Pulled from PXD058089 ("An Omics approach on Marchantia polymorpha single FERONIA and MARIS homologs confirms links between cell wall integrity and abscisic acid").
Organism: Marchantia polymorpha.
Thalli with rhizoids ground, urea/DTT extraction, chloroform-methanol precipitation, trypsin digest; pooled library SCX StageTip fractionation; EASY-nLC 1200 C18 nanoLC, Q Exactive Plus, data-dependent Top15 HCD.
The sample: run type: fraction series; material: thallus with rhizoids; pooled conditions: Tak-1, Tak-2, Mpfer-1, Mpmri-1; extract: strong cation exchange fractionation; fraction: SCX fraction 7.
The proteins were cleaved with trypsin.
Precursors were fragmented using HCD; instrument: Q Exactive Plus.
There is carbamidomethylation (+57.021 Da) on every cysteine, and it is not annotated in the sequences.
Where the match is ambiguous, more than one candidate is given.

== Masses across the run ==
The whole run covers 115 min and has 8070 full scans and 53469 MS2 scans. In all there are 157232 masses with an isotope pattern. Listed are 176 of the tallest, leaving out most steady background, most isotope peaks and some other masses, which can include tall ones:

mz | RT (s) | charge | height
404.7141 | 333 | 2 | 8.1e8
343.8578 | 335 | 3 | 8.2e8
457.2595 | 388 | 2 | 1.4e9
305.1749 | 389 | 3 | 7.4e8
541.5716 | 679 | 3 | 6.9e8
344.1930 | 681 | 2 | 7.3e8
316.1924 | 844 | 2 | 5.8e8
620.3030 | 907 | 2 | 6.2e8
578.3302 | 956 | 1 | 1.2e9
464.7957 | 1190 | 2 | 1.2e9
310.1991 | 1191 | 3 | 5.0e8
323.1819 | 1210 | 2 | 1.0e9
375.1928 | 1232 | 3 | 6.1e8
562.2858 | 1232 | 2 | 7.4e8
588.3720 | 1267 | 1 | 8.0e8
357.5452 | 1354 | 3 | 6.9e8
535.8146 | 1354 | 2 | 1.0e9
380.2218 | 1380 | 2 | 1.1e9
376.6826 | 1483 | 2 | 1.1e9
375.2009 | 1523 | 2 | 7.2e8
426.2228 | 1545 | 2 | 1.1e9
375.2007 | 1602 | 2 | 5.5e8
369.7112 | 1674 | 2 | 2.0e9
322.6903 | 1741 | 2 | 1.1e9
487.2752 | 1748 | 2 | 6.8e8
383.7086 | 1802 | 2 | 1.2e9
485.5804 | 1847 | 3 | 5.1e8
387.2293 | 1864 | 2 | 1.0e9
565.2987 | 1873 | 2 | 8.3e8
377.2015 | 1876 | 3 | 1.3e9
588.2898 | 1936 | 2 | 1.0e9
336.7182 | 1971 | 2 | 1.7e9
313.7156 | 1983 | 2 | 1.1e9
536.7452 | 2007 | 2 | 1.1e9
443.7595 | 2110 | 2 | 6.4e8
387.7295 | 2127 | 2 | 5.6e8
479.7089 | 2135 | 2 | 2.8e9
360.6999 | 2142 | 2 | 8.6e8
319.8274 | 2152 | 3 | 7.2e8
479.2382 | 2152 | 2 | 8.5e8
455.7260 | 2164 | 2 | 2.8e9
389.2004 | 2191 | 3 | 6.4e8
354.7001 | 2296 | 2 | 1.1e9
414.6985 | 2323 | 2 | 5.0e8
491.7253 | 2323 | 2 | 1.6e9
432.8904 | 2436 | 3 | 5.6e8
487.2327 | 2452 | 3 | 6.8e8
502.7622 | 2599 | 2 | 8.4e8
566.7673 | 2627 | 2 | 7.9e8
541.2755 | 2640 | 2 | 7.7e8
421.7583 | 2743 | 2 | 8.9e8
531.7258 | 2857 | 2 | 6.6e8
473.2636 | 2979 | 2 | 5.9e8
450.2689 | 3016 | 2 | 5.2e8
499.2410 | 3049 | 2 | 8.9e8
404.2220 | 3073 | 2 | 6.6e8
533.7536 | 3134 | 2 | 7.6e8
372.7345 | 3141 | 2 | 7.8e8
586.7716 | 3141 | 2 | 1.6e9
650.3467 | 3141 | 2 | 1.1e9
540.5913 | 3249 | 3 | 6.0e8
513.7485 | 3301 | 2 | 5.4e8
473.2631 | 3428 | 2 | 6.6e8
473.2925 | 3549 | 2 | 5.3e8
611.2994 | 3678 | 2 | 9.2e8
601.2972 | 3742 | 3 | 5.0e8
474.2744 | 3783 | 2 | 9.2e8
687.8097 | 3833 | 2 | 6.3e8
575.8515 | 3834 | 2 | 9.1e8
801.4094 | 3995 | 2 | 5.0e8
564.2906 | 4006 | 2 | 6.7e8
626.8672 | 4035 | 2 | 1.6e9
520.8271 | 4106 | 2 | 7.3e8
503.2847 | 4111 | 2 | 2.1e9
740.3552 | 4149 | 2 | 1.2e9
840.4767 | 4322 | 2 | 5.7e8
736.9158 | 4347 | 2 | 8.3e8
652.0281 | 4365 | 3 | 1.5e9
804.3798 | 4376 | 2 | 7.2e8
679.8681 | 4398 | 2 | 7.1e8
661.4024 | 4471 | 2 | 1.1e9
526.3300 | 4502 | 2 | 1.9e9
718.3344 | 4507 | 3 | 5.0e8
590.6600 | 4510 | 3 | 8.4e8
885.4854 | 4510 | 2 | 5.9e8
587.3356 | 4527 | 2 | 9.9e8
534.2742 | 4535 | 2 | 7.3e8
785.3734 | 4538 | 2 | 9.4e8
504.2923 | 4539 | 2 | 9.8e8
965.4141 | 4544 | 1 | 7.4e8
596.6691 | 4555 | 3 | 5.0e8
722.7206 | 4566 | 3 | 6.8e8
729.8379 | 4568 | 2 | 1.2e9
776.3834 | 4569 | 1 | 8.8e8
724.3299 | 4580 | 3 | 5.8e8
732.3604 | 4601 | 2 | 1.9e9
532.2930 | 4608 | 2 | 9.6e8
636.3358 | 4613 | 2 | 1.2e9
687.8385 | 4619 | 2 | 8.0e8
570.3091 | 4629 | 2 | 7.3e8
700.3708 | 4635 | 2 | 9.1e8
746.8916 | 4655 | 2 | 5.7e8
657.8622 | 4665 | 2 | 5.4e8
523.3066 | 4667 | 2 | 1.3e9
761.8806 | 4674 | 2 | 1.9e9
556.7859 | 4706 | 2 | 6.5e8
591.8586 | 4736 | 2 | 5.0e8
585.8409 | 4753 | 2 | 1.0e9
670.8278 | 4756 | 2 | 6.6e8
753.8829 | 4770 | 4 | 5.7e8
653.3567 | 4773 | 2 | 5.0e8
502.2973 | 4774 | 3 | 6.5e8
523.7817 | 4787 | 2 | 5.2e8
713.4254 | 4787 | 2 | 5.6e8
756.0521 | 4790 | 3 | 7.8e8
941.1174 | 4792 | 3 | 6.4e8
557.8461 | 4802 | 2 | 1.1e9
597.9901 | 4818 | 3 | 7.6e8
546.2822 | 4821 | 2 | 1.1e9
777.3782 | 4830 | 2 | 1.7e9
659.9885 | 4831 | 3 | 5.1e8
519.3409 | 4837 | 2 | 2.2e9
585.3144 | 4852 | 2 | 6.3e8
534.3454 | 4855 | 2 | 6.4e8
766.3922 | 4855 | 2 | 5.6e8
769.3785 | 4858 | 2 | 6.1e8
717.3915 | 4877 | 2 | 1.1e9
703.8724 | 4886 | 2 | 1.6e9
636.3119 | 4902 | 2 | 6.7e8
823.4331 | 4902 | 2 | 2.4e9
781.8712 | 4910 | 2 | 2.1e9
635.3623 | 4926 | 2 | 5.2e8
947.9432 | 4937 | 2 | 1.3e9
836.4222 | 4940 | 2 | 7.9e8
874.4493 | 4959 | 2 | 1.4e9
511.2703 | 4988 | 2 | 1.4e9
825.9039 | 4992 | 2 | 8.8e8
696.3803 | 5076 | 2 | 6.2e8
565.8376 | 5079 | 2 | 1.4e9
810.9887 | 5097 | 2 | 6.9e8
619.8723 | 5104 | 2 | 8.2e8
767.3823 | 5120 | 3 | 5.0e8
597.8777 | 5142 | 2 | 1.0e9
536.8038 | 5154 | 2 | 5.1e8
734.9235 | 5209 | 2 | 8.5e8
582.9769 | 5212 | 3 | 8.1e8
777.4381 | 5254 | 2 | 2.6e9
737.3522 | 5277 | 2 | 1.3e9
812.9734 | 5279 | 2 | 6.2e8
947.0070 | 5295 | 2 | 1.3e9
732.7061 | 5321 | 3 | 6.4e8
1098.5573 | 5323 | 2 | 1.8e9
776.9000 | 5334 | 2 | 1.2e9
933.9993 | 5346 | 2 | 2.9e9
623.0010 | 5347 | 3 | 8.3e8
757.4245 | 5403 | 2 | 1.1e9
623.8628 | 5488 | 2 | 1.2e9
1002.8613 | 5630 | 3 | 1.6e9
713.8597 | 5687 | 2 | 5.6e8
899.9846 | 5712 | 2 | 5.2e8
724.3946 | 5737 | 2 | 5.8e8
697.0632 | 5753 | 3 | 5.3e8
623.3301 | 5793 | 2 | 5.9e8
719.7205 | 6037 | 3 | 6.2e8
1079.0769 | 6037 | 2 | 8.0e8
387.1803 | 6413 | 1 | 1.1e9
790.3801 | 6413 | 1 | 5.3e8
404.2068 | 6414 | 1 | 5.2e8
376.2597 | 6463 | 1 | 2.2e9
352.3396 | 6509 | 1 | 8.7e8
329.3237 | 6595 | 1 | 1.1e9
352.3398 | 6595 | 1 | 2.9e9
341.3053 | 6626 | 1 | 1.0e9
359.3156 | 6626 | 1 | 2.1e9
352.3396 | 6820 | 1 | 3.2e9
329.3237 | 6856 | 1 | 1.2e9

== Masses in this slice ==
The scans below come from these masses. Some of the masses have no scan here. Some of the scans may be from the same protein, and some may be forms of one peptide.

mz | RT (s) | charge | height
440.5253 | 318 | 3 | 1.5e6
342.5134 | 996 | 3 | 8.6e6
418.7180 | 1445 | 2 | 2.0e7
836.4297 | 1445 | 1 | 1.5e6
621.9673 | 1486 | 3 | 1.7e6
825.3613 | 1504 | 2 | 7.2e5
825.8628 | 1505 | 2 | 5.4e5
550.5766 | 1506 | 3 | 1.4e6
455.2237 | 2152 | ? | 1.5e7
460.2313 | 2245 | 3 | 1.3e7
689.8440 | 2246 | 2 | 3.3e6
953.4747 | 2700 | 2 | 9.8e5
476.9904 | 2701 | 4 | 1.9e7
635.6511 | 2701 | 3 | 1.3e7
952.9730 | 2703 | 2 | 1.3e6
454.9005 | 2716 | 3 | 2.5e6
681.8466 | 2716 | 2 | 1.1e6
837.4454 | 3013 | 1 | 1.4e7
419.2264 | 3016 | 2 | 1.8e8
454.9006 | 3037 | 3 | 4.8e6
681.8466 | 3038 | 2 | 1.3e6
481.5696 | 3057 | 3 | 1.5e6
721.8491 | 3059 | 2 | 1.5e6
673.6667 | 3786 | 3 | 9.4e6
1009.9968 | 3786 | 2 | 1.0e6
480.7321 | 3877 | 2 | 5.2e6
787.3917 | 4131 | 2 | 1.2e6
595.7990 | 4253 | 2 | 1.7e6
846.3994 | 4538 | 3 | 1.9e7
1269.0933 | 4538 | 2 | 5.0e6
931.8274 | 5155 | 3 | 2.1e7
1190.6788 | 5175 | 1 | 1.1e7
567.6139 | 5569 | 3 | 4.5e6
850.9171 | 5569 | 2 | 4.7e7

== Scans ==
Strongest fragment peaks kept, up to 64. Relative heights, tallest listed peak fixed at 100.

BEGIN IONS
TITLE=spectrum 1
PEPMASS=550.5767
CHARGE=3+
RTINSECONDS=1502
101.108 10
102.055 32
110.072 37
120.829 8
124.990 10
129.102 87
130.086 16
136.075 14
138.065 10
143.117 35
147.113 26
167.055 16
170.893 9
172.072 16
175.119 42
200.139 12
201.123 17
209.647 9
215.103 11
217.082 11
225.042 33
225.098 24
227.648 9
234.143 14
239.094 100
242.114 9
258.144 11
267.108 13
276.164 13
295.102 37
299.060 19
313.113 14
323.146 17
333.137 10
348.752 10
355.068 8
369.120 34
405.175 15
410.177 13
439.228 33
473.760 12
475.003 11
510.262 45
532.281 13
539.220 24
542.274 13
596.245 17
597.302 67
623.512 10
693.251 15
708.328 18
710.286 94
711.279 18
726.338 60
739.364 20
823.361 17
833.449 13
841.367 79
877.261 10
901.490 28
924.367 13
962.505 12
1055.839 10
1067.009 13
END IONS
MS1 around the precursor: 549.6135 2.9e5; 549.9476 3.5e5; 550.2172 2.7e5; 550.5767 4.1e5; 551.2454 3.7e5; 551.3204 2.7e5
Sequence: HGQSEGNVDESAYTR
Chance of being right: 99%
Explained peaks:
175.119  y1
276.164  y2
439.228  y3
510.262  y4
597.302  y5
726.338  y6
841.367  y7
323.146  b3
410.177  b4
539.220  b5
596.245  b6
710.286  b7
405.175  b8^2
924.367  b9
708.328  y6-18
823.361  y7-18
693.251  b7-17
172.072  internal GN
215.103  internal VD
217.082  internal SE
102.055  imm. E
110.072  imm. H
136.075  imm. Y

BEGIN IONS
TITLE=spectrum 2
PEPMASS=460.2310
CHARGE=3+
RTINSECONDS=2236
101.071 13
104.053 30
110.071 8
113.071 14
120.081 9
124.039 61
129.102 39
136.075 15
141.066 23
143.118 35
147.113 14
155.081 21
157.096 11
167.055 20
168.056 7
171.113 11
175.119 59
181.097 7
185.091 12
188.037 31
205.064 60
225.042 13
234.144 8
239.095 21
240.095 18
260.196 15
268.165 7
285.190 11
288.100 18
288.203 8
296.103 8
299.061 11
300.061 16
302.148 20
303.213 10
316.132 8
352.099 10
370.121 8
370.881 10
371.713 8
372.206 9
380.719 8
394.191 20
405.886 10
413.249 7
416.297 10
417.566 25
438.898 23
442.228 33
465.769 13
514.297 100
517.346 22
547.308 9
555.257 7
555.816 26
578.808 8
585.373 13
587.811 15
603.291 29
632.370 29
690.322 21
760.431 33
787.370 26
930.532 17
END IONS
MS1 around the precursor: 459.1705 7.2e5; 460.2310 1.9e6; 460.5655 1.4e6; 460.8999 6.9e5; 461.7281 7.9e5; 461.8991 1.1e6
Sequence: GM(ox)M(ox)PGIQDTLKR
Chance of being right: 99%
Explained peaks:
175.119  y1
303.213  y2
416.297  y3
517.346  y4
632.370  y5
760.431  y6
380.719  y6^2
930.532  y8
465.769  y8^2
514.297  y9^2
587.811  y10^2
205.064  b2
352.099  b3
371.713  y6-18^2
372.206  y6-17^2
555.816  y10-64^2
578.808  y10-18^2
141.066  b2-64
288.100  b3-64
555.257  b6-64
438.898  parent-64^3
268.165  internal PGI
101.071  imm. Q
104.053  imm. M

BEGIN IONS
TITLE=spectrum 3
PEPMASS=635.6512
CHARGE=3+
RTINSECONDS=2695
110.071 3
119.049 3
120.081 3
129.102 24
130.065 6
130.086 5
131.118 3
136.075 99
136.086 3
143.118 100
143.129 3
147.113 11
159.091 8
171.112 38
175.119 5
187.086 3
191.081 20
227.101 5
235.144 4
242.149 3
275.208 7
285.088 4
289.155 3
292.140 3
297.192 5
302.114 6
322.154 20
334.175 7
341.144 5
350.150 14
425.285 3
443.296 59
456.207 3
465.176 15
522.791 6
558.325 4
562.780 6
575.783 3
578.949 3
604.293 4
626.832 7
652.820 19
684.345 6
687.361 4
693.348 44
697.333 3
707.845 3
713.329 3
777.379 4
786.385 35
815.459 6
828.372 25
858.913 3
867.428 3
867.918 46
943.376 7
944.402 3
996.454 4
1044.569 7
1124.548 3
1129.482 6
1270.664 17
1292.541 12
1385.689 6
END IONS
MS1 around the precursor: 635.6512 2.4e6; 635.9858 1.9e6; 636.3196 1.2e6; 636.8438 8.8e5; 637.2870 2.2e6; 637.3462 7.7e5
Sequence: AVYWDPETQKEDPAKK
Chance of being right: 99%
Explained peaks:
147.113  y1
275.208  y2
443.296  y4
558.325  y5
687.361  y6
815.459  y7
1044.569  y9
522.791  y9^2
1270.664  y11
1385.689  y12
693.348  y12^2
786.385  y13^2
867.918  y14^2
578.949  y14^3
171.112  b2
334.175  b3
129.102  y1-18
130.086  y1-17
425.285  y4-18
626.832  y11-18^2
684.345  y12-18^2
777.379  y13-18^2
858.913  y14-18^2
944.402  b8-18
143.118  a2
227.101  internal PE
297.192  internal PAK
302.114  internal WD
322.154  internal YW-28
350.150  internal YW
456.207  internal PETQ
465.176  internal YWD
136.075  imm. Y
159.091  imm. W

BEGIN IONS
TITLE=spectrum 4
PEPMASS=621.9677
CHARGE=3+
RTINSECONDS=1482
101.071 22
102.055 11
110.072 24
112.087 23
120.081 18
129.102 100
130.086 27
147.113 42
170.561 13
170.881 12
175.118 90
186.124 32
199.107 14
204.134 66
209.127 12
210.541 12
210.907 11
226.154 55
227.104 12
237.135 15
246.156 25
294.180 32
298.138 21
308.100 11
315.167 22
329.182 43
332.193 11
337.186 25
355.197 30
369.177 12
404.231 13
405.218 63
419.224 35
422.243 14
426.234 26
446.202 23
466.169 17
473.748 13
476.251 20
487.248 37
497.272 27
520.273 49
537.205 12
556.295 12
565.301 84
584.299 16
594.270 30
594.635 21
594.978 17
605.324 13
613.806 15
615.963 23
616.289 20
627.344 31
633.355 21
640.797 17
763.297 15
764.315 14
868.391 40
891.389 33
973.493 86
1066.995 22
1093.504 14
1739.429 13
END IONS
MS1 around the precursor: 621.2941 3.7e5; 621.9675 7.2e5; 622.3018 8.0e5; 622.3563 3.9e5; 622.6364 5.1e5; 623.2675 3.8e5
Sequence: no confident match

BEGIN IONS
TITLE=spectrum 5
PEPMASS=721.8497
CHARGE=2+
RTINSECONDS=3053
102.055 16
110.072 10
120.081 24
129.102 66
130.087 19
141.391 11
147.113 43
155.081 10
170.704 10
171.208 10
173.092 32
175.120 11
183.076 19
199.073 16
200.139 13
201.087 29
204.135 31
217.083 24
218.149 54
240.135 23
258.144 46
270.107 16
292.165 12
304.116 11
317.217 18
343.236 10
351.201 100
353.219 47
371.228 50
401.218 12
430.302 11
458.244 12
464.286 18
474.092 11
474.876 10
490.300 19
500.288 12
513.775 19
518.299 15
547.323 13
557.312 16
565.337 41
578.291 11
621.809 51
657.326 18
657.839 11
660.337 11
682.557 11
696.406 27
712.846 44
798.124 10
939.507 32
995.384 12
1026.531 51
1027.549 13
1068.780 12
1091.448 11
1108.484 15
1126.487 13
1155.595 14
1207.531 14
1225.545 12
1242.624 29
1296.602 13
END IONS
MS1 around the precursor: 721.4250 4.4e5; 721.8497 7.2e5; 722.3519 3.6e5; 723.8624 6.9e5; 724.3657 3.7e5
Sequence: EASESGWHELVAK
Chance of being right: 99%
Explained peaks:
147.113  y1
218.149  y2
317.217  y3
430.302  y4
696.406  y6
939.507  y8
1026.531  y9
513.775  y9^2
1155.595  y10
578.291  y10^2
1242.624  y11
621.809  y11^2
657.326  y12^2
201.087  b2
1126.487  b10
1225.545  b11
1296.602  b12
129.102  y1-18
130.087  y1-17
200.139  y2-18
183.076  b2-18
270.107  b3-18
995.384  b9-18
1108.484  b10-18
1207.531  b11-18
102.055  a1
173.092  a2
712.846  parent-18^2
199.073  internal SE-18
217.083  internal SE
304.116  internal SES
110.072  imm. H

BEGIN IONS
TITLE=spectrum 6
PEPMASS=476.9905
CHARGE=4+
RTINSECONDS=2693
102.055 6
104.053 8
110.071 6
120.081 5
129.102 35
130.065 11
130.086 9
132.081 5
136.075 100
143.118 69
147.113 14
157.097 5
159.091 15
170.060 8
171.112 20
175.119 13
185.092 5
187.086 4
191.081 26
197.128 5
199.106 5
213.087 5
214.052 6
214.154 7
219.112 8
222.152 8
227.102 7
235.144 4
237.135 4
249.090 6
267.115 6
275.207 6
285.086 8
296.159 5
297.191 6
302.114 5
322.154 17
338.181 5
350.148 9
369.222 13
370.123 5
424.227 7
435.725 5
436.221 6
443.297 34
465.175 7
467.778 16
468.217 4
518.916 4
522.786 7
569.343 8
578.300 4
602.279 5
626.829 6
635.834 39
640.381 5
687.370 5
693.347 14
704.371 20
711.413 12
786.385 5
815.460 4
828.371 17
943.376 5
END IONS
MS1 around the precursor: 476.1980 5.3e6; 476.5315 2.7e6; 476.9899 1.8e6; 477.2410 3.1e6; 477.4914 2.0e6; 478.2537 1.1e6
The same neutral mass as scan 3, in a different charge state and at about the same time. Recurring here: that scan's y1, y2, y4, y6, y7, y9^2, y12^2 and y13^2.
Sequence: AVYWDPETQKEDPAKK
Chance of being right: 99%
Explained peaks:
147.113  y1
275.207  y2
443.297  y4
222.152  y4^2
687.370  y6
815.460  y7
522.786  y9^2
635.834  y11^2
424.227  y11^3
693.347  y12^2
786.385  y13^2
171.112  b2
129.102  y1-18
130.086  y1-17
578.300  y10-18^2
626.829  y11-18^2
143.118  a2
185.092  internal DP-28
199.106  internal PE-28
213.087  internal DP
227.102  internal PE
297.191  internal PAK
302.114  internal WD
322.154  internal YW-28
350.148  internal YW
465.175  internal YWD
102.055  imm. E
136.075  imm. Y
159.091  imm. W

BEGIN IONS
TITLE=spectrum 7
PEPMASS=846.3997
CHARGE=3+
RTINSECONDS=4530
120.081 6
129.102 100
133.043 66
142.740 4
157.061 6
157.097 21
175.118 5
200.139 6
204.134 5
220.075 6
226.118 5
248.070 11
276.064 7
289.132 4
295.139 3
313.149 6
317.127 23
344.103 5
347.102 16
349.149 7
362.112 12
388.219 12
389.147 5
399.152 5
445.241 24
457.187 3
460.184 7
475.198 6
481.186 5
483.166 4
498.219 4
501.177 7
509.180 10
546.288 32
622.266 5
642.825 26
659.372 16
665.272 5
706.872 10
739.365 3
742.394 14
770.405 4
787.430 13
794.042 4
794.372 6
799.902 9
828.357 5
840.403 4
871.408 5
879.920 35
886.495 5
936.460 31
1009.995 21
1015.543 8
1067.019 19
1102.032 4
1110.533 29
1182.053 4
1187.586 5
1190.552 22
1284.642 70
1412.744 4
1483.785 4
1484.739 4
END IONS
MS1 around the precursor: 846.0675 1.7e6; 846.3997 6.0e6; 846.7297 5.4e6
Sequence: GVCSNFLCDAKPGDEVQITGPSGK picked at isotope +1
Chance of being right: 99%
Explained peaks:
204.134  y2
388.219  y4
445.241  y5
546.288  y6
659.372  y7
787.430  y8
886.495  y9
1015.543  y10
1187.586  y12
1284.642  y13
642.825  y13^2
1412.744  y14
706.872  y14^2
1483.785  y15
742.394  y15^2
799.902  y16^2
879.920  y17^2
936.460  y18^2
1009.995  y19^2
1067.019  y20^2
1110.533  y21^2
1190.552  y22^2
157.097  b2
317.127  b3
665.272  b6
770.405  y8-17
871.408  y17-17^2
501.177  b5-17
129.102  a2
289.132  a3
200.139  internal AK
220.075  internal CS-28
248.070  internal CS
276.064  internal CD
344.103  internal CSN-18
347.102  internal CDA
349.149  internal SNF
362.112  internal CSN
389.147  internal LCD
399.152  internal PGDE
460.184  internal LCDA
475.198  internal CDAK
498.219  internal PGDEV
509.180  internal CSNF
120.081  imm. F
133.043  imm. C(cam)

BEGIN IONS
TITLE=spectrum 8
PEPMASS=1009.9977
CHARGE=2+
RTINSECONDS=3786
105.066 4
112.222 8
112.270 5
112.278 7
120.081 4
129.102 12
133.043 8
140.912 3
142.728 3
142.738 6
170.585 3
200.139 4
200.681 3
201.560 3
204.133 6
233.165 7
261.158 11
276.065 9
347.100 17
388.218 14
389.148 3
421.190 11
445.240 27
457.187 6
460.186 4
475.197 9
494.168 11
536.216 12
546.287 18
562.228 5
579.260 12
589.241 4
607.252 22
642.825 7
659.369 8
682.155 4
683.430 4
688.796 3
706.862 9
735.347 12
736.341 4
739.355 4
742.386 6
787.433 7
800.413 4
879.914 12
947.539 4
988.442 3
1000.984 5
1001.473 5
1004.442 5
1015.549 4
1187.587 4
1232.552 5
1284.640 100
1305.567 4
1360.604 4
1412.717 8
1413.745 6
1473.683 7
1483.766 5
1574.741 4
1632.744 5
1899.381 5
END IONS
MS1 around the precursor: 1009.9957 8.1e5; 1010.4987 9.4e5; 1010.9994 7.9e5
Sequence: FLCDAKPGDEVQITGPSGK
Chance of being right: 99%
Explained peaks:
204.133  y2
388.218  y4
445.240  y5
546.287  y6
659.369  y7
787.433  y8
1015.549  y10
1187.587  y12
1284.640  y13
642.825  y13^2
1412.717  y14
706.862  y14^2
1483.766  y15
742.386  y15^2
879.914  y17^2
261.158  b2
421.190  b3
536.216  b4
607.252  b5
735.347  b6
1004.442  b9
1232.552  b11
1360.604  b12
1473.683  b13
1574.741  b14
129.102  y1-18
589.241  b5-18
233.165  a2
579.260  a5
1000.984  parent-18^2
1001.473  parent-17^2
200.139  internal AK
276.065  internal CD
347.100  internal CDA
389.148  internal LCD
460.186  internal LCDA
475.197  internal CDAK
120.081  imm. F
133.043  imm. C(cam)

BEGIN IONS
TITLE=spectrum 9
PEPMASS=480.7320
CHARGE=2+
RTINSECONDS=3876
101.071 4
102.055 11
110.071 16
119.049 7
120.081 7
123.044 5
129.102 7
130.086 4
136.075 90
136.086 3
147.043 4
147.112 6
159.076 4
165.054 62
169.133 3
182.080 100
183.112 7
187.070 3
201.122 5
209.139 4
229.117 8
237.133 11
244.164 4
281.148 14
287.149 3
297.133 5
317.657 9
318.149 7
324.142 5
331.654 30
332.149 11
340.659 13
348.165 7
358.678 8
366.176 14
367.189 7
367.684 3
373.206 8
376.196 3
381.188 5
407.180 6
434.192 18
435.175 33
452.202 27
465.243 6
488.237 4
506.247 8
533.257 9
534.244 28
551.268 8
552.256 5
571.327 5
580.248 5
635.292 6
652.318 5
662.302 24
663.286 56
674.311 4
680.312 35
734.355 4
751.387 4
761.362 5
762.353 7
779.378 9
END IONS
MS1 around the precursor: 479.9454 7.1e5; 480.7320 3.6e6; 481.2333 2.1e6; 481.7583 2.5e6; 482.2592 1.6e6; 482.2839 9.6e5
Sequence: QWHVEVY
Chance of being right: 95%
Explained peaks:
182.080  y1
281.148  y2
452.202  b3
551.268  b4
680.312  b5
340.659  b5^2
779.378  b6
297.133  b2-18
434.192  b3-18
435.175  b3-17
533.257  b4-18
534.244  b4-17
662.302  b5-18
663.286  b5-17
331.654  b5-18^2
332.149  b5-17^2
761.362  b6-18
762.353  b6-17
381.188  b6-18^2
101.071  a1
287.149  a2
652.318  a5
751.387  a6
201.122  internal VE-28
209.139  internal HV-28
229.117  internal VE
237.133  internal HV
324.142  internal WH
348.165  internal HVE-18
366.176  internal HVE
465.243  internal HVEV
552.256  internal WHVE
102.055  imm. E
110.071  imm. H
136.075  imm. Y

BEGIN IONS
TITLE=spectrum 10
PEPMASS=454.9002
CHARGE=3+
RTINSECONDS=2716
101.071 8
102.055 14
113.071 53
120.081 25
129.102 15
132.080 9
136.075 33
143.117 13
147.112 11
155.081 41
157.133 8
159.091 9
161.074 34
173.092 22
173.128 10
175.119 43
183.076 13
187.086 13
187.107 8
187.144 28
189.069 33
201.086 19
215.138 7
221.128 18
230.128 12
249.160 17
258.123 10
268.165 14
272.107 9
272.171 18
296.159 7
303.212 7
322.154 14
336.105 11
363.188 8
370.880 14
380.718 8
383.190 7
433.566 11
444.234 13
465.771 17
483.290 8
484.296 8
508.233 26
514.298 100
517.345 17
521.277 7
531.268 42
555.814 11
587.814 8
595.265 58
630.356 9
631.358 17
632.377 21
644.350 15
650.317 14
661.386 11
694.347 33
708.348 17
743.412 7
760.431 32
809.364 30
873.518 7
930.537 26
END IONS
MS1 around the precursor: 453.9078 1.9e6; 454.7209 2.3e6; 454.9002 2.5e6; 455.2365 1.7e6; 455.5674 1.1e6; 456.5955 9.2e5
Against scan 2, the neutral mass is about 15.99 Da lighter. Recurring here: that scan's y4, y5, y6, y6^2, y8, y8^2, y9^2 and y10^2. Shifted by that mass: scan 2's b2 to 189.069, b3 to 336.105.
Sequence: GMM(ox)PGIQDTLKR
Chance of being right: 99%
Explained peaks:
175.119  y1
303.212  y2
517.345  y4
632.377  y5
760.431  y6
380.718  y6^2
873.518  y7
930.537  y8
465.771  y8^2
514.298  y9^2
587.814  y10^2
189.069  b2
336.105  b3
555.814  y10-64^2
272.107  b3-64
161.074  a2
433.566  parent-64^3
268.165  internal PGI
101.071  imm. Q

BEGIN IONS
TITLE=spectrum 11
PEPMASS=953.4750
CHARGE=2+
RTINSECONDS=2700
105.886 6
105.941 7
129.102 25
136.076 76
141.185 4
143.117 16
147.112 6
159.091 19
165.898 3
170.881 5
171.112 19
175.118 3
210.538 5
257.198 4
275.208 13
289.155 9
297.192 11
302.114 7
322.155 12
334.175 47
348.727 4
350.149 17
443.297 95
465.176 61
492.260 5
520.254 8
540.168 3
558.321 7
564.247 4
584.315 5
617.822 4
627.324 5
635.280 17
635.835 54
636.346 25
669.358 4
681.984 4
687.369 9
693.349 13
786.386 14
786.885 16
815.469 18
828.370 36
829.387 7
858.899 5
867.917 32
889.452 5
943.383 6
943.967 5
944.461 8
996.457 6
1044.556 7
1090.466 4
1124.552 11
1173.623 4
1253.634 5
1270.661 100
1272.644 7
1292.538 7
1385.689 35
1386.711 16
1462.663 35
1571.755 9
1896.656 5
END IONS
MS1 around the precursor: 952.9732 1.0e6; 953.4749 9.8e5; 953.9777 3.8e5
Sequence: AVYWDPETQKEDPAKK picked at isotope +1
Chance of being right: 99%
Explained peaks:
147.112  y1
275.208  y2
443.297  y4
558.321  y5
687.369  y6
815.469  y7
1044.556  y9
1270.661  y11
635.835  y11^2
1385.689  y12
693.349  y12^2
1571.755  y13
786.386  y13^2
867.917  y14^2
171.112  b2
334.175  b3
520.254  b4
635.280  b5
129.102  y1-18
257.198  y2-18
669.358  y6-18
1253.634  y11-17
627.324  y11-17^2
143.117  a2
492.260  a4
943.967  parent-18^2
944.461  parent-17^2
297.192  internal PAK
302.114  internal WD
322.155  internal YW-28
350.149  internal YW
465.176  internal YWD
564.247  internal VYWD
136.076  imm. Y
159.091  imm. W
786.885  y13^2+i

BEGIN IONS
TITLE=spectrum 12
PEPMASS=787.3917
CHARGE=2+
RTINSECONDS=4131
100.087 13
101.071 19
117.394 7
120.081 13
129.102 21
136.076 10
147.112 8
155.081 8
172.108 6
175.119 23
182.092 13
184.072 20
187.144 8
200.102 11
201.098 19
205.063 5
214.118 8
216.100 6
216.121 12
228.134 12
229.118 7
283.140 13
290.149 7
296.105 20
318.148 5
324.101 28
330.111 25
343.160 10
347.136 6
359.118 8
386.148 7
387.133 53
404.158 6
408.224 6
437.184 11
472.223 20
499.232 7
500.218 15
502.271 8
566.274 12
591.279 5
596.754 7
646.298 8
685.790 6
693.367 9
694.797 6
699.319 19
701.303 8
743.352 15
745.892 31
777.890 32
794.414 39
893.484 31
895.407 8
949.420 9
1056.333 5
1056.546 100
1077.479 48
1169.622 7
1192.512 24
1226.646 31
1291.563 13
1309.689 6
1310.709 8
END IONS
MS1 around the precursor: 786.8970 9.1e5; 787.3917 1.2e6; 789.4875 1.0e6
Sequence: QAM(ox)GIYVTNYQLR picked at isotope +1
Chance of being right: 90%
Explained peaks:
175.119  y1
693.367  y5
794.414  y6
893.484  y7
1056.546  y8
1169.622  y9
1226.646  y10
200.102  b2
347.136  b3
404.158  b4
1309.689  y11-64
182.092  b2-18
283.140  b3-64
330.111  b3-17
386.148  b4-18
387.133  b4-17
499.232  b5-18
500.218  b5-17
101.071  a1
172.108  a2
777.890  parent-18^2
205.063  internal M(ox)G
318.148  internal M(ox)GI
136.076  imm. Y

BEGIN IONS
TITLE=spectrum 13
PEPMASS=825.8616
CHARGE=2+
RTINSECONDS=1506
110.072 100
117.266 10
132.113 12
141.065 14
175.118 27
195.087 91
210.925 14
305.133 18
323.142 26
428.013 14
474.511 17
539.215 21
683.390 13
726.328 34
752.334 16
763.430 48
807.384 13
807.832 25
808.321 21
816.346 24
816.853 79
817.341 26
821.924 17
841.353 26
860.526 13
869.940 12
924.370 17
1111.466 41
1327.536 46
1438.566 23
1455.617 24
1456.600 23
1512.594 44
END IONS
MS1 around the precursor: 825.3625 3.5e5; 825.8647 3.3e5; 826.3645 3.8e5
Sequence: HGQSEGNVDESAYTR picked at isotope +1
Chance of being right: 90%
Explained peaks:
175.118  y1
726.328  y6
841.353  y7
1111.466  y10
1327.536  y12
1455.617  y13
195.087  b2
323.142  b3
539.215  b5
924.370  b9
1438.566  y13-17
305.133  b3-18
816.346  parent-18^2
816.853  parent-17^2
110.072  imm. H

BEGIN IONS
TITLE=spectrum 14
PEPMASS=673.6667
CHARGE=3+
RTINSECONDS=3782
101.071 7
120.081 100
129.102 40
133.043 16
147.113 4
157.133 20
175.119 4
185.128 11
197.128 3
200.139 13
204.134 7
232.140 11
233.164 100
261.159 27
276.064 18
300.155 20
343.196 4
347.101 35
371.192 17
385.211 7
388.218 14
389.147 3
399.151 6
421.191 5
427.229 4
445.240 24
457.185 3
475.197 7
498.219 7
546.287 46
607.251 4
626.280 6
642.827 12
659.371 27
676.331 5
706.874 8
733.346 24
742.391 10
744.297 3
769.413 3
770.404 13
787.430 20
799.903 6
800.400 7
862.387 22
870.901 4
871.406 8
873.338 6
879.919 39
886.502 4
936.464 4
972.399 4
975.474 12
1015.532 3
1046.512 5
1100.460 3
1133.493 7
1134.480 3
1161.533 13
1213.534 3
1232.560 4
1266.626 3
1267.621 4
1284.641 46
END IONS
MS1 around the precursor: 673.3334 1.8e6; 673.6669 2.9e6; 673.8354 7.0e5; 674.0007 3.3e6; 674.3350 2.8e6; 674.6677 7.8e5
Same neutral mass as scan 8, in a different charge state and at about the same time. Recurring here: scan 8's y7, y8, y10, y13, y13^2, y14^2, y15^2 and y17^2.
Sequence: FLCDAKPGDEVQITGPSGK
Chance of being right: 99%
Explained peaks:
147.113  y1
204.134  y2
388.218  y4
445.240  y5
546.287  y6
659.371  y7
787.430  y8
886.502  y9
1015.532  y10
1284.641  y13
642.827  y13^2
706.874  y14^2
742.391  y15^2
799.903  y16^2
879.919  y17^2
936.464  y18^2
261.159  b2
421.191  b3
607.251  b5
1133.493  b10
1232.560  b11
129.102  y1-18
371.192  y4-17
427.229  y5-18
769.413  y8-18
770.404  y8-17
385.211  y8-18^2
1266.626  y13-18
1267.621  y13-17
871.406  b8-18
233.164  a2
200.139  internal AK
276.064  internal CD
343.196  internal QIT
347.101  internal CDA
389.147  internal LCD
399.151  internal PGDE
475.197  internal CDAK
498.219  internal PGDEV
626.280  internal PGDEVQ
101.071  imm. Q
120.081  imm. F
133.043  imm. C(cam)
800.400  y16^2+i

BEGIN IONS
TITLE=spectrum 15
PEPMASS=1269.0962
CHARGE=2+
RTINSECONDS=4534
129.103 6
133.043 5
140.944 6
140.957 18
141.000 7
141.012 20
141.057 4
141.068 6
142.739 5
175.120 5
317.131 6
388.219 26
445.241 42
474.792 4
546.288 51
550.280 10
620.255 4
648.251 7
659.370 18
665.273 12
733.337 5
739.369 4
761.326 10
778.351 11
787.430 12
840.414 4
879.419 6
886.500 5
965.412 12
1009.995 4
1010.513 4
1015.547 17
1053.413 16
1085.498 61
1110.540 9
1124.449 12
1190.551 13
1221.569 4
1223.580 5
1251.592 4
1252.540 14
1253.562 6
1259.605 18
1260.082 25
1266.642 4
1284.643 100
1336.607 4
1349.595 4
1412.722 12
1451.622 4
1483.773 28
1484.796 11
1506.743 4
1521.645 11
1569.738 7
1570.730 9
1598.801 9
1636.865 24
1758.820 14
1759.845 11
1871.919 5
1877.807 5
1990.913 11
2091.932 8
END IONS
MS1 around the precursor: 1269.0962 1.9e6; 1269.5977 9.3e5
Sequence: GVCSNFLCDAKPGDEVQITGPSGK picked at isotope +1
Chance of being right: 99%
Explained peaks:
388.219  y4
445.241  y5
546.288  y6
659.370  y7
787.430  y8
886.500  y9
1015.547  y10
1284.643  y13
1483.773  y15
1598.801  y16
1758.820  y17
1871.919  y18
1009.995  y19^2
1110.540  y21^2
1190.551  y22^2
317.131  b3
665.273  b6
778.351  b7
1053.413  b9
1124.449  b10
1252.540  b11
1349.595  b12
1521.645  b14
761.326  b14^2
1877.807  b17
1990.913  b18
2091.932  b19
1266.642  y13-18
648.251  b6-17
129.103  a2
1260.082  parent-17^2
133.043  imm. C(cam)

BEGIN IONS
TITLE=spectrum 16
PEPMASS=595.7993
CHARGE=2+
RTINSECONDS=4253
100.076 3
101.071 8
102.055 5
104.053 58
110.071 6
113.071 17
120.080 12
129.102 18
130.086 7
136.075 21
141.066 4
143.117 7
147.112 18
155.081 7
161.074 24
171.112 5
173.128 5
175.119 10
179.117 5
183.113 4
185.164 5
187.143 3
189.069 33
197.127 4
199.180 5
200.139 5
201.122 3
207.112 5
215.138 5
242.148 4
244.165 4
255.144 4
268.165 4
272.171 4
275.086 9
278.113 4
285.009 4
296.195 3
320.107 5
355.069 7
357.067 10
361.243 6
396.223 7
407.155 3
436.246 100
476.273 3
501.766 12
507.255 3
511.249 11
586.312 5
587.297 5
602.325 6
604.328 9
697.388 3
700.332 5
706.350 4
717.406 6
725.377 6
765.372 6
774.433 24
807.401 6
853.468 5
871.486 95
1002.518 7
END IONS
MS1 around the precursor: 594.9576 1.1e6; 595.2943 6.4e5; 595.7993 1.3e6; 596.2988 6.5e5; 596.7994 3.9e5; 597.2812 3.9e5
Sequence: GMMPGIQDTLK
Chance of being right: 99%
Explained peaks:
147.112  y1
361.243  y3
476.273  y4
604.328  y5
717.406  y6
774.433  y7
871.486  y8
436.246  y8^2
1002.518  y9
501.766  y9^2
189.069  b2
320.107  b3
129.102  y1-18
130.086  y1-17
586.312  y5-18
853.468  y8-18
161.074  a2
143.117  internal GI-28
155.081  internal PG
171.112  internal GI
187.143  internal TL-28
197.127  internal TL-18
215.138  internal TL
242.148  internal IQ
268.165  internal PGI
396.223  internal PGIQ
511.249  internal PGIQD
101.071  imm. Q
104.053  imm. M

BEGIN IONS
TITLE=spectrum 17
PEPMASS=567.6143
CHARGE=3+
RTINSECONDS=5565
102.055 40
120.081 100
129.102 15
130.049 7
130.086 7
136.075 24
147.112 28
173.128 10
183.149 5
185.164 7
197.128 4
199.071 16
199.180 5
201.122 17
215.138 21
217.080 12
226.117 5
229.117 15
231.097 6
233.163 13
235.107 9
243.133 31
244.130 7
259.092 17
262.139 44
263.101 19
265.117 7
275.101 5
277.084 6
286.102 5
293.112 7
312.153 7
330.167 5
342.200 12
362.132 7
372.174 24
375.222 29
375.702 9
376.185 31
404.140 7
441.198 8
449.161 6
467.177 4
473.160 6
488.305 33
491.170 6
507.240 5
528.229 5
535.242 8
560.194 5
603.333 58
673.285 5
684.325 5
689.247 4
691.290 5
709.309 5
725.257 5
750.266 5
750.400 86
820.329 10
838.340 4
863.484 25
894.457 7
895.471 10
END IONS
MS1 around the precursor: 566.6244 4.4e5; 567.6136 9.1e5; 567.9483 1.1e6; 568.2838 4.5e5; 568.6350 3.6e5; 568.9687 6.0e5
Sequence: IEEYSSELFDLLDK
Chance of being right: 99%
Explained peaks:
147.112  y1
262.139  y2
375.222  y3
488.305  y4
603.333  y5
750.400  y6
375.702  y6^2
863.484  y7
243.133  b2
372.174  b3
535.242  b4
838.340  b7
129.102  y1-18
130.086  y1-17
244.130  y2-18
691.290  b6-18
820.329  b7-18
215.138  a2
507.240  a4
199.071  internal SE-18
201.122  internal DL-28
217.080  internal SE
229.117  internal DL
231.097  internal EE-28
235.107  internal FD-28
259.092  internal EE
263.101  internal FD
265.117  internal EY-28
275.101  internal EY-18
293.112  internal EY
312.153  internal SEL-18
330.167  internal SEL
342.200  internal DLL
376.185  internal LFD
467.177  internal EYSS
102.055  imm. E
120.081  imm. F
136.075  imm. Y

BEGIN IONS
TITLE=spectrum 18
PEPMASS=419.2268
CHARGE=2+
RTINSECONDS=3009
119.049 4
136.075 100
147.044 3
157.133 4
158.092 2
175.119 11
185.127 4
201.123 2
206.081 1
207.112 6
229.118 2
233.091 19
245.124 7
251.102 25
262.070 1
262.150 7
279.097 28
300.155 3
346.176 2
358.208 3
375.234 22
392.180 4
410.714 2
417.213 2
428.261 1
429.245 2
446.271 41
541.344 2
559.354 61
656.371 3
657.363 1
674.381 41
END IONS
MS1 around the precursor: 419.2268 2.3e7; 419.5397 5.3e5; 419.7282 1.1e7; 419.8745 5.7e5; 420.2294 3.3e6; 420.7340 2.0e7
Sequence: YDLALSR
Chance of being right: 99%
Explained peaks:
175.119  y1
262.150  y2
375.234  y3
446.271  y4
559.354  y5
674.381  y6
279.097  b2
392.180  b3
158.092  y1-17
245.124  y2-17
358.208  y3-17
428.261  y4-18
429.245  y4-17
541.344  y5-18
656.371  y6-18
251.102  a2
410.714  parent-17^2
157.133  internal LA-28
185.127  internal LA
201.123  internal LS
229.118  internal DL
300.155  internal DLA
136.075  imm. Y

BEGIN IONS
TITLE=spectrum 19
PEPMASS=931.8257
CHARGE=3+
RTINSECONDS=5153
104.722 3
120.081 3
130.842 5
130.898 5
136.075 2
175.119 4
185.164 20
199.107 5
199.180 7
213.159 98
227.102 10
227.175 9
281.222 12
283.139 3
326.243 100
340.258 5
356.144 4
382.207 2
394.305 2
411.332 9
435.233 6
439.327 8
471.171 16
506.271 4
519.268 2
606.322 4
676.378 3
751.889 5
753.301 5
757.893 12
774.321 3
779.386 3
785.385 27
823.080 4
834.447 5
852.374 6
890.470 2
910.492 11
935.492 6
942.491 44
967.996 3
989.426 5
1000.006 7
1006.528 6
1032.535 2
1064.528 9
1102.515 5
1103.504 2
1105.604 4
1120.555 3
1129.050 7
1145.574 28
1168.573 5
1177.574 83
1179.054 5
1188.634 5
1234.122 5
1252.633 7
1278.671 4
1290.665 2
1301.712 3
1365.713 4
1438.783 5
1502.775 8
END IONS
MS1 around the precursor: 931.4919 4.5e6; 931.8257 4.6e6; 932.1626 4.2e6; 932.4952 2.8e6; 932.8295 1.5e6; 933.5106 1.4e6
Sequence: VLLLPEEDPNAVHIM(ox)VATGTGIAPYR picked at isotope +1
Chance of being right: 99%
Explained peaks:
175.119  y1
435.233  y3
506.271  y4
676.378  y6
834.447  y8
935.492  y9
1105.604  y11
1252.633  y12
1365.713  y13
1502.775  y14
751.889  y14^2
942.491  y18^2
1000.006  y19^2
1064.528  y20^2
1129.050  y21^2
1177.574  y22^2
1234.122  y23^2
823.080  y23^3
1290.665  y24^2
213.159  b2
326.243  b3
439.327  b4
1188.634  y12-64
1301.712  y13-64
1438.783  y14-64
910.492  y18-64^2
1145.574  y22-64^2
1168.573  y22-18^2
185.164  a2
411.332  a4
199.107  internal PE-28
199.180  internal LL-28
227.102  internal PE
227.175  internal LL
283.139  internal PNA
340.258  internal LLL
356.144  internal PEE
382.207  internal PNAV
471.171  internal PEED
519.268  internal PNAVH
136.075  imm. Y

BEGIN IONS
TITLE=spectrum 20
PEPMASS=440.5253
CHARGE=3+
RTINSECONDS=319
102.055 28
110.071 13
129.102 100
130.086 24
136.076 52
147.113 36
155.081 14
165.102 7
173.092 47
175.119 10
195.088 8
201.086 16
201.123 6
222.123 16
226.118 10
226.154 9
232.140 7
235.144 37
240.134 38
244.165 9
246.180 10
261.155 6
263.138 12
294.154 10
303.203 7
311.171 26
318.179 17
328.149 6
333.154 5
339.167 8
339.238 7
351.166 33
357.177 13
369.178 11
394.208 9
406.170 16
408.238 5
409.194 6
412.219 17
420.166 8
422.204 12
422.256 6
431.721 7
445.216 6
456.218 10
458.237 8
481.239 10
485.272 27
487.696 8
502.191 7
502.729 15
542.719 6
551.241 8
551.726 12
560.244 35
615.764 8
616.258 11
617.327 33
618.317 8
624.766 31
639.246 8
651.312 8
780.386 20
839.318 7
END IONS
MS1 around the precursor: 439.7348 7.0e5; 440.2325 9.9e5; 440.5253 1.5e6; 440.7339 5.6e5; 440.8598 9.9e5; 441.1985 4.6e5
Sequence: AEDDRDHYGNK
Chance of being right: 99%
Explained peaks:
147.113  y1
261.155  y2
318.179  y3
481.239  y4
445.216  y7^2
502.729  y8^2
560.244  y9^2
624.766  y10^2
201.086  b2
839.318  b7
420.166  b7^2
129.102  y1-18
130.086  y1-17
551.241  y9-18^2
551.726  y9-17^2
615.764  y10-18^2
616.258  y10-17^2
173.092  a2
409.194  internal RDH
502.191  internal DDRD
102.055  imm. E
110.071  imm. H
136.076  imm. Y

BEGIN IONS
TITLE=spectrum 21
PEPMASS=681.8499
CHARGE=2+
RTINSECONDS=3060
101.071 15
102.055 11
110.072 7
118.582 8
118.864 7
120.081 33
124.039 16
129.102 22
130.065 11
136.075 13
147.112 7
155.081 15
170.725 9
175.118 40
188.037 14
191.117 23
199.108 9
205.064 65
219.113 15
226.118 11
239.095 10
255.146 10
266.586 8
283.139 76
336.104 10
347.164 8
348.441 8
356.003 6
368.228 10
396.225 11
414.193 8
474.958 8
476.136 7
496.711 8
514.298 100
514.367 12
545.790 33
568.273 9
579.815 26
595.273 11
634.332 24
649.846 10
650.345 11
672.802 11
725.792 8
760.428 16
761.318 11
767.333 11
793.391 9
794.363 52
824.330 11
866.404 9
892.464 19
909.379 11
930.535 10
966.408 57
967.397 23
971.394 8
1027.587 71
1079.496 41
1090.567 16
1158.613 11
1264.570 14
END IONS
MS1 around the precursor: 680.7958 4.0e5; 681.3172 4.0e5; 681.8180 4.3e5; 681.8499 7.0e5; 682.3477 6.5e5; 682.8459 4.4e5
Same neutral mass as scan 10, in a different charge state, but 6 min later. A modification may sit on another residue here, which would move the fragments between the two sites. Shared peaks include that scan's b3, y1, y6, y8 and y9^2.
Sequence: GM(ox)MPGIQDTLKR
Chance of being right: 90%
Explained peaks:
175.118  y1
760.428  y6
930.535  y8
1027.587  y9
514.298  y9^2
579.815  y10^2
205.064  b2
336.104  b3
649.846  parent-64^2
396.225  internal PGIQ
101.071  imm. Q
650.345  parent-64^2+i

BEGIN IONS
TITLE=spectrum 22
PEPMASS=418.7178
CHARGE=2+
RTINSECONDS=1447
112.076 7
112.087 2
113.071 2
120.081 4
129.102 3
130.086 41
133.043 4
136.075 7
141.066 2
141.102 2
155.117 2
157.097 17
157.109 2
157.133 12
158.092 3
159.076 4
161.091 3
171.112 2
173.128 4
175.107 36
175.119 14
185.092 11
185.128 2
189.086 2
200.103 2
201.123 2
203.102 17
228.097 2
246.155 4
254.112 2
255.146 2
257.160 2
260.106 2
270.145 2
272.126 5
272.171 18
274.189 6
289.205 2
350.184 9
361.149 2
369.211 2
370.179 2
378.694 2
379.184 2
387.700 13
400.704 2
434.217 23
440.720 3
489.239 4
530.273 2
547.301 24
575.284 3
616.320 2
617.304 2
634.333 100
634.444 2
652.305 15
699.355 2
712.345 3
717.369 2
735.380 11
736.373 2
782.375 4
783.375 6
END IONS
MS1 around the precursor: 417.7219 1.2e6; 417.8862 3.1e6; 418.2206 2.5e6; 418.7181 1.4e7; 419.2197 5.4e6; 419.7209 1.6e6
Sequence: TTSLCVR
Chance of being right: 99%
Explained peaks:
175.119  y1
274.189  y2
434.217  y3
547.301  y4
634.333  y5
735.380  y6
203.102  b2
157.109  y1-18
158.092  y1-17
257.160  y2-17
530.273  y4-17
616.320  y5-18
617.304  y5-17
717.369  y6-18
185.092  b2-18
272.126  b3-18
175.107  a2
161.091  internal TS-28
173.128  internal SL-28
189.086  internal TS
201.123  internal SL
260.106  internal CV
112.087  imm. R-17
133.043  imm. C(cam)

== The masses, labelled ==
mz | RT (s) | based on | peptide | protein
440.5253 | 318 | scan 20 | AEDDRDHYGNK | DNA-directed RNA polymerase subunit beta (A0A176WSU4)
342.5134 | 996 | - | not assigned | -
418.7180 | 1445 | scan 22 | TTSLCVR | Ferredoxin--NADP reductase, chloroplastic (A0AAF6BLY1)
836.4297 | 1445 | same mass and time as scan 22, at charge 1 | TTSLCVR | Ferredoxin--NADP reductase, chloroplastic (A0AAF6BLY1)
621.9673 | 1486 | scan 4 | not assigned | -
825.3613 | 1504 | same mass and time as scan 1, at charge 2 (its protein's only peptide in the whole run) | HGQSEGNVDESAYTR | Phosphoglycerate mutase-like protein AT74H (A0A176WI95) (rests on one peptide)
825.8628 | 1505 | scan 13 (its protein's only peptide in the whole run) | HGQSEGNVDESAYTR picked at isotope +1 | Phosphoglycerate mutase-like protein AT74H (A0A176WI95) (rests on one peptide)
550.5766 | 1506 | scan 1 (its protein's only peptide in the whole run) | HGQSEGNVDESAYTR | Phosphoglycerate mutase-like protein AT74H (A0A176WI95) (rests on one peptide)
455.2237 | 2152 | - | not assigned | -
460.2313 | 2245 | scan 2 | GM(ox)M(ox)PGIQDTLKR | Ferredoxin--NADP reductase, chloroplastic (A0AAF6BLY1)
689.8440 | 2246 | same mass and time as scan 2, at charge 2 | GM(ox)M(ox)PGIQDTLKR | Ferredoxin--NADP reductase, chloroplastic (A0AAF6BLY1)
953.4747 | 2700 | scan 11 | AVYWDPETQKEDPAKK picked at isotope +1 | Ferredoxin--NADP reductase, chloroplastic (A0AAF6BLY1)
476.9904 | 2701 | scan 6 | AVYWDPETQKEDPAKK | Ferredoxin--NADP reductase, chloroplastic (A0AAF6BLY1)
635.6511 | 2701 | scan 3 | AVYWDPETQKEDPAKK | Ferredoxin--NADP reductase, chloroplastic (A0AAF6BLY1)
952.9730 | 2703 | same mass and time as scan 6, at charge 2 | AVYWDPETQKEDPAKK | Ferredoxin--NADP reductase, chloroplastic (A0AAF6BLY1)
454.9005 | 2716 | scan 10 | GMM(ox)PGIQDTLKR | Ferredoxin--NADP reductase, chloroplastic (A0AAF6BLY1)
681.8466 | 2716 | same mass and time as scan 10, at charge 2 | GMM(ox)PGIQDTLKR | Ferredoxin--NADP reductase, chloroplastic (A0AAF6BLY1)
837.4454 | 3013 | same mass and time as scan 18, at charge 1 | YDLALSR | Ferredoxin--NADP reductase, chloroplastic (A0AAF6BLY1)
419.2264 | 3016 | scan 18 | YDLALSR | Ferredoxin--NADP reductase, chloroplastic (A0AAF6BLY1)
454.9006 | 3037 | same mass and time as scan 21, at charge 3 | GM(ox)MPGIQDTLKR | Ferredoxin--NADP reductase, chloroplastic (A0AAF6BLY1)
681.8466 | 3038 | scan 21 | GM(ox)MPGIQDTLKR | Ferredoxin--NADP reductase, chloroplastic (A0AAF6BLY1)
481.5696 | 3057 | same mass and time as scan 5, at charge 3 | EASESGWHELVAK | DNA-directed RNA polymerase subunit beta (A0A176WSU4)
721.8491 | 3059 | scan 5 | EASESGWHELVAK | DNA-directed RNA polymerase subunit beta (A0A176WSU4)
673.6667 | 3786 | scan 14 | FLCDAKPGDEVQITGPSGK | Ferredoxin--NADP reductase, chloroplastic (A0AAF6BLY1)
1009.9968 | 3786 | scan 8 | FLCDAKPGDEVQITGPSGK | Ferredoxin--NADP reductase, chloroplastic (A0AAF6BLY1)
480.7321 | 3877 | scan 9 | QWHVEVY | Ferredoxin--NADP reductase, chloroplastic (A0AAF6BLY1)
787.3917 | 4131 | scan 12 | QAM(ox)GIYVTNYQLR picked at isotope +1 | DNA-directed RNA polymerase subunit beta (A0A176WSU4)
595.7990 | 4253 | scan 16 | GMMPGIQDTLK | Ferredoxin--NADP reductase, chloroplastic (A0AAF6BLY1)
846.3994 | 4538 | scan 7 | GVCSNFLCDAKPGDEVQITGPSGK picked at isotope +1 | Ferredoxin--NADP reductase, chloroplastic (A0AAF6BLY1)
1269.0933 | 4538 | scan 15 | GVCSNFLCDAKPGDEVQITGPSGK picked at isotope +1 | Ferredoxin--NADP reductase, chloroplastic (A0AAF6BLY1)
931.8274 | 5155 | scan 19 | VLLLPEEDPNAVHIM(ox)VATGTGIAPYR picked at isotope +1 | Ferredoxin--NADP reductase, chloroplastic (A0AAF6BLY1)
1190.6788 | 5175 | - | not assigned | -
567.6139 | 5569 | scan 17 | IEEYSSELFDLLDK | Ferredoxin--NADP reductase, chloroplastic (A0AAF6BLY1)
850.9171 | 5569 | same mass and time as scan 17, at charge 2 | IEEYSSELFDLLDK | Ferredoxin--NADP reductase, chloroplastic (A0AAF6BLY1)

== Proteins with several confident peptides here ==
- Scans 2, 3, 6, 7, 8, 9, 10, 11, 14, 15, 16, 17, 18, 19, 21 and 22: 10 peptides of Ferredoxin--NADP reductase, chloroplastic (Mp_6g00090, A0AAF6BLY1). These scans cover residues 179-185, 187-252, 303-309, 325-338, 349-360 and 381-387 of its 387 residues.
- Scans 5, 12 and 20: 3 peptides of DNA-directed RNA polymerase subunit beta (AXG93_464s1090, A0A176WSU4). These scans cover residues 382-392, 695-707 and 783-795 of its 1235 residues.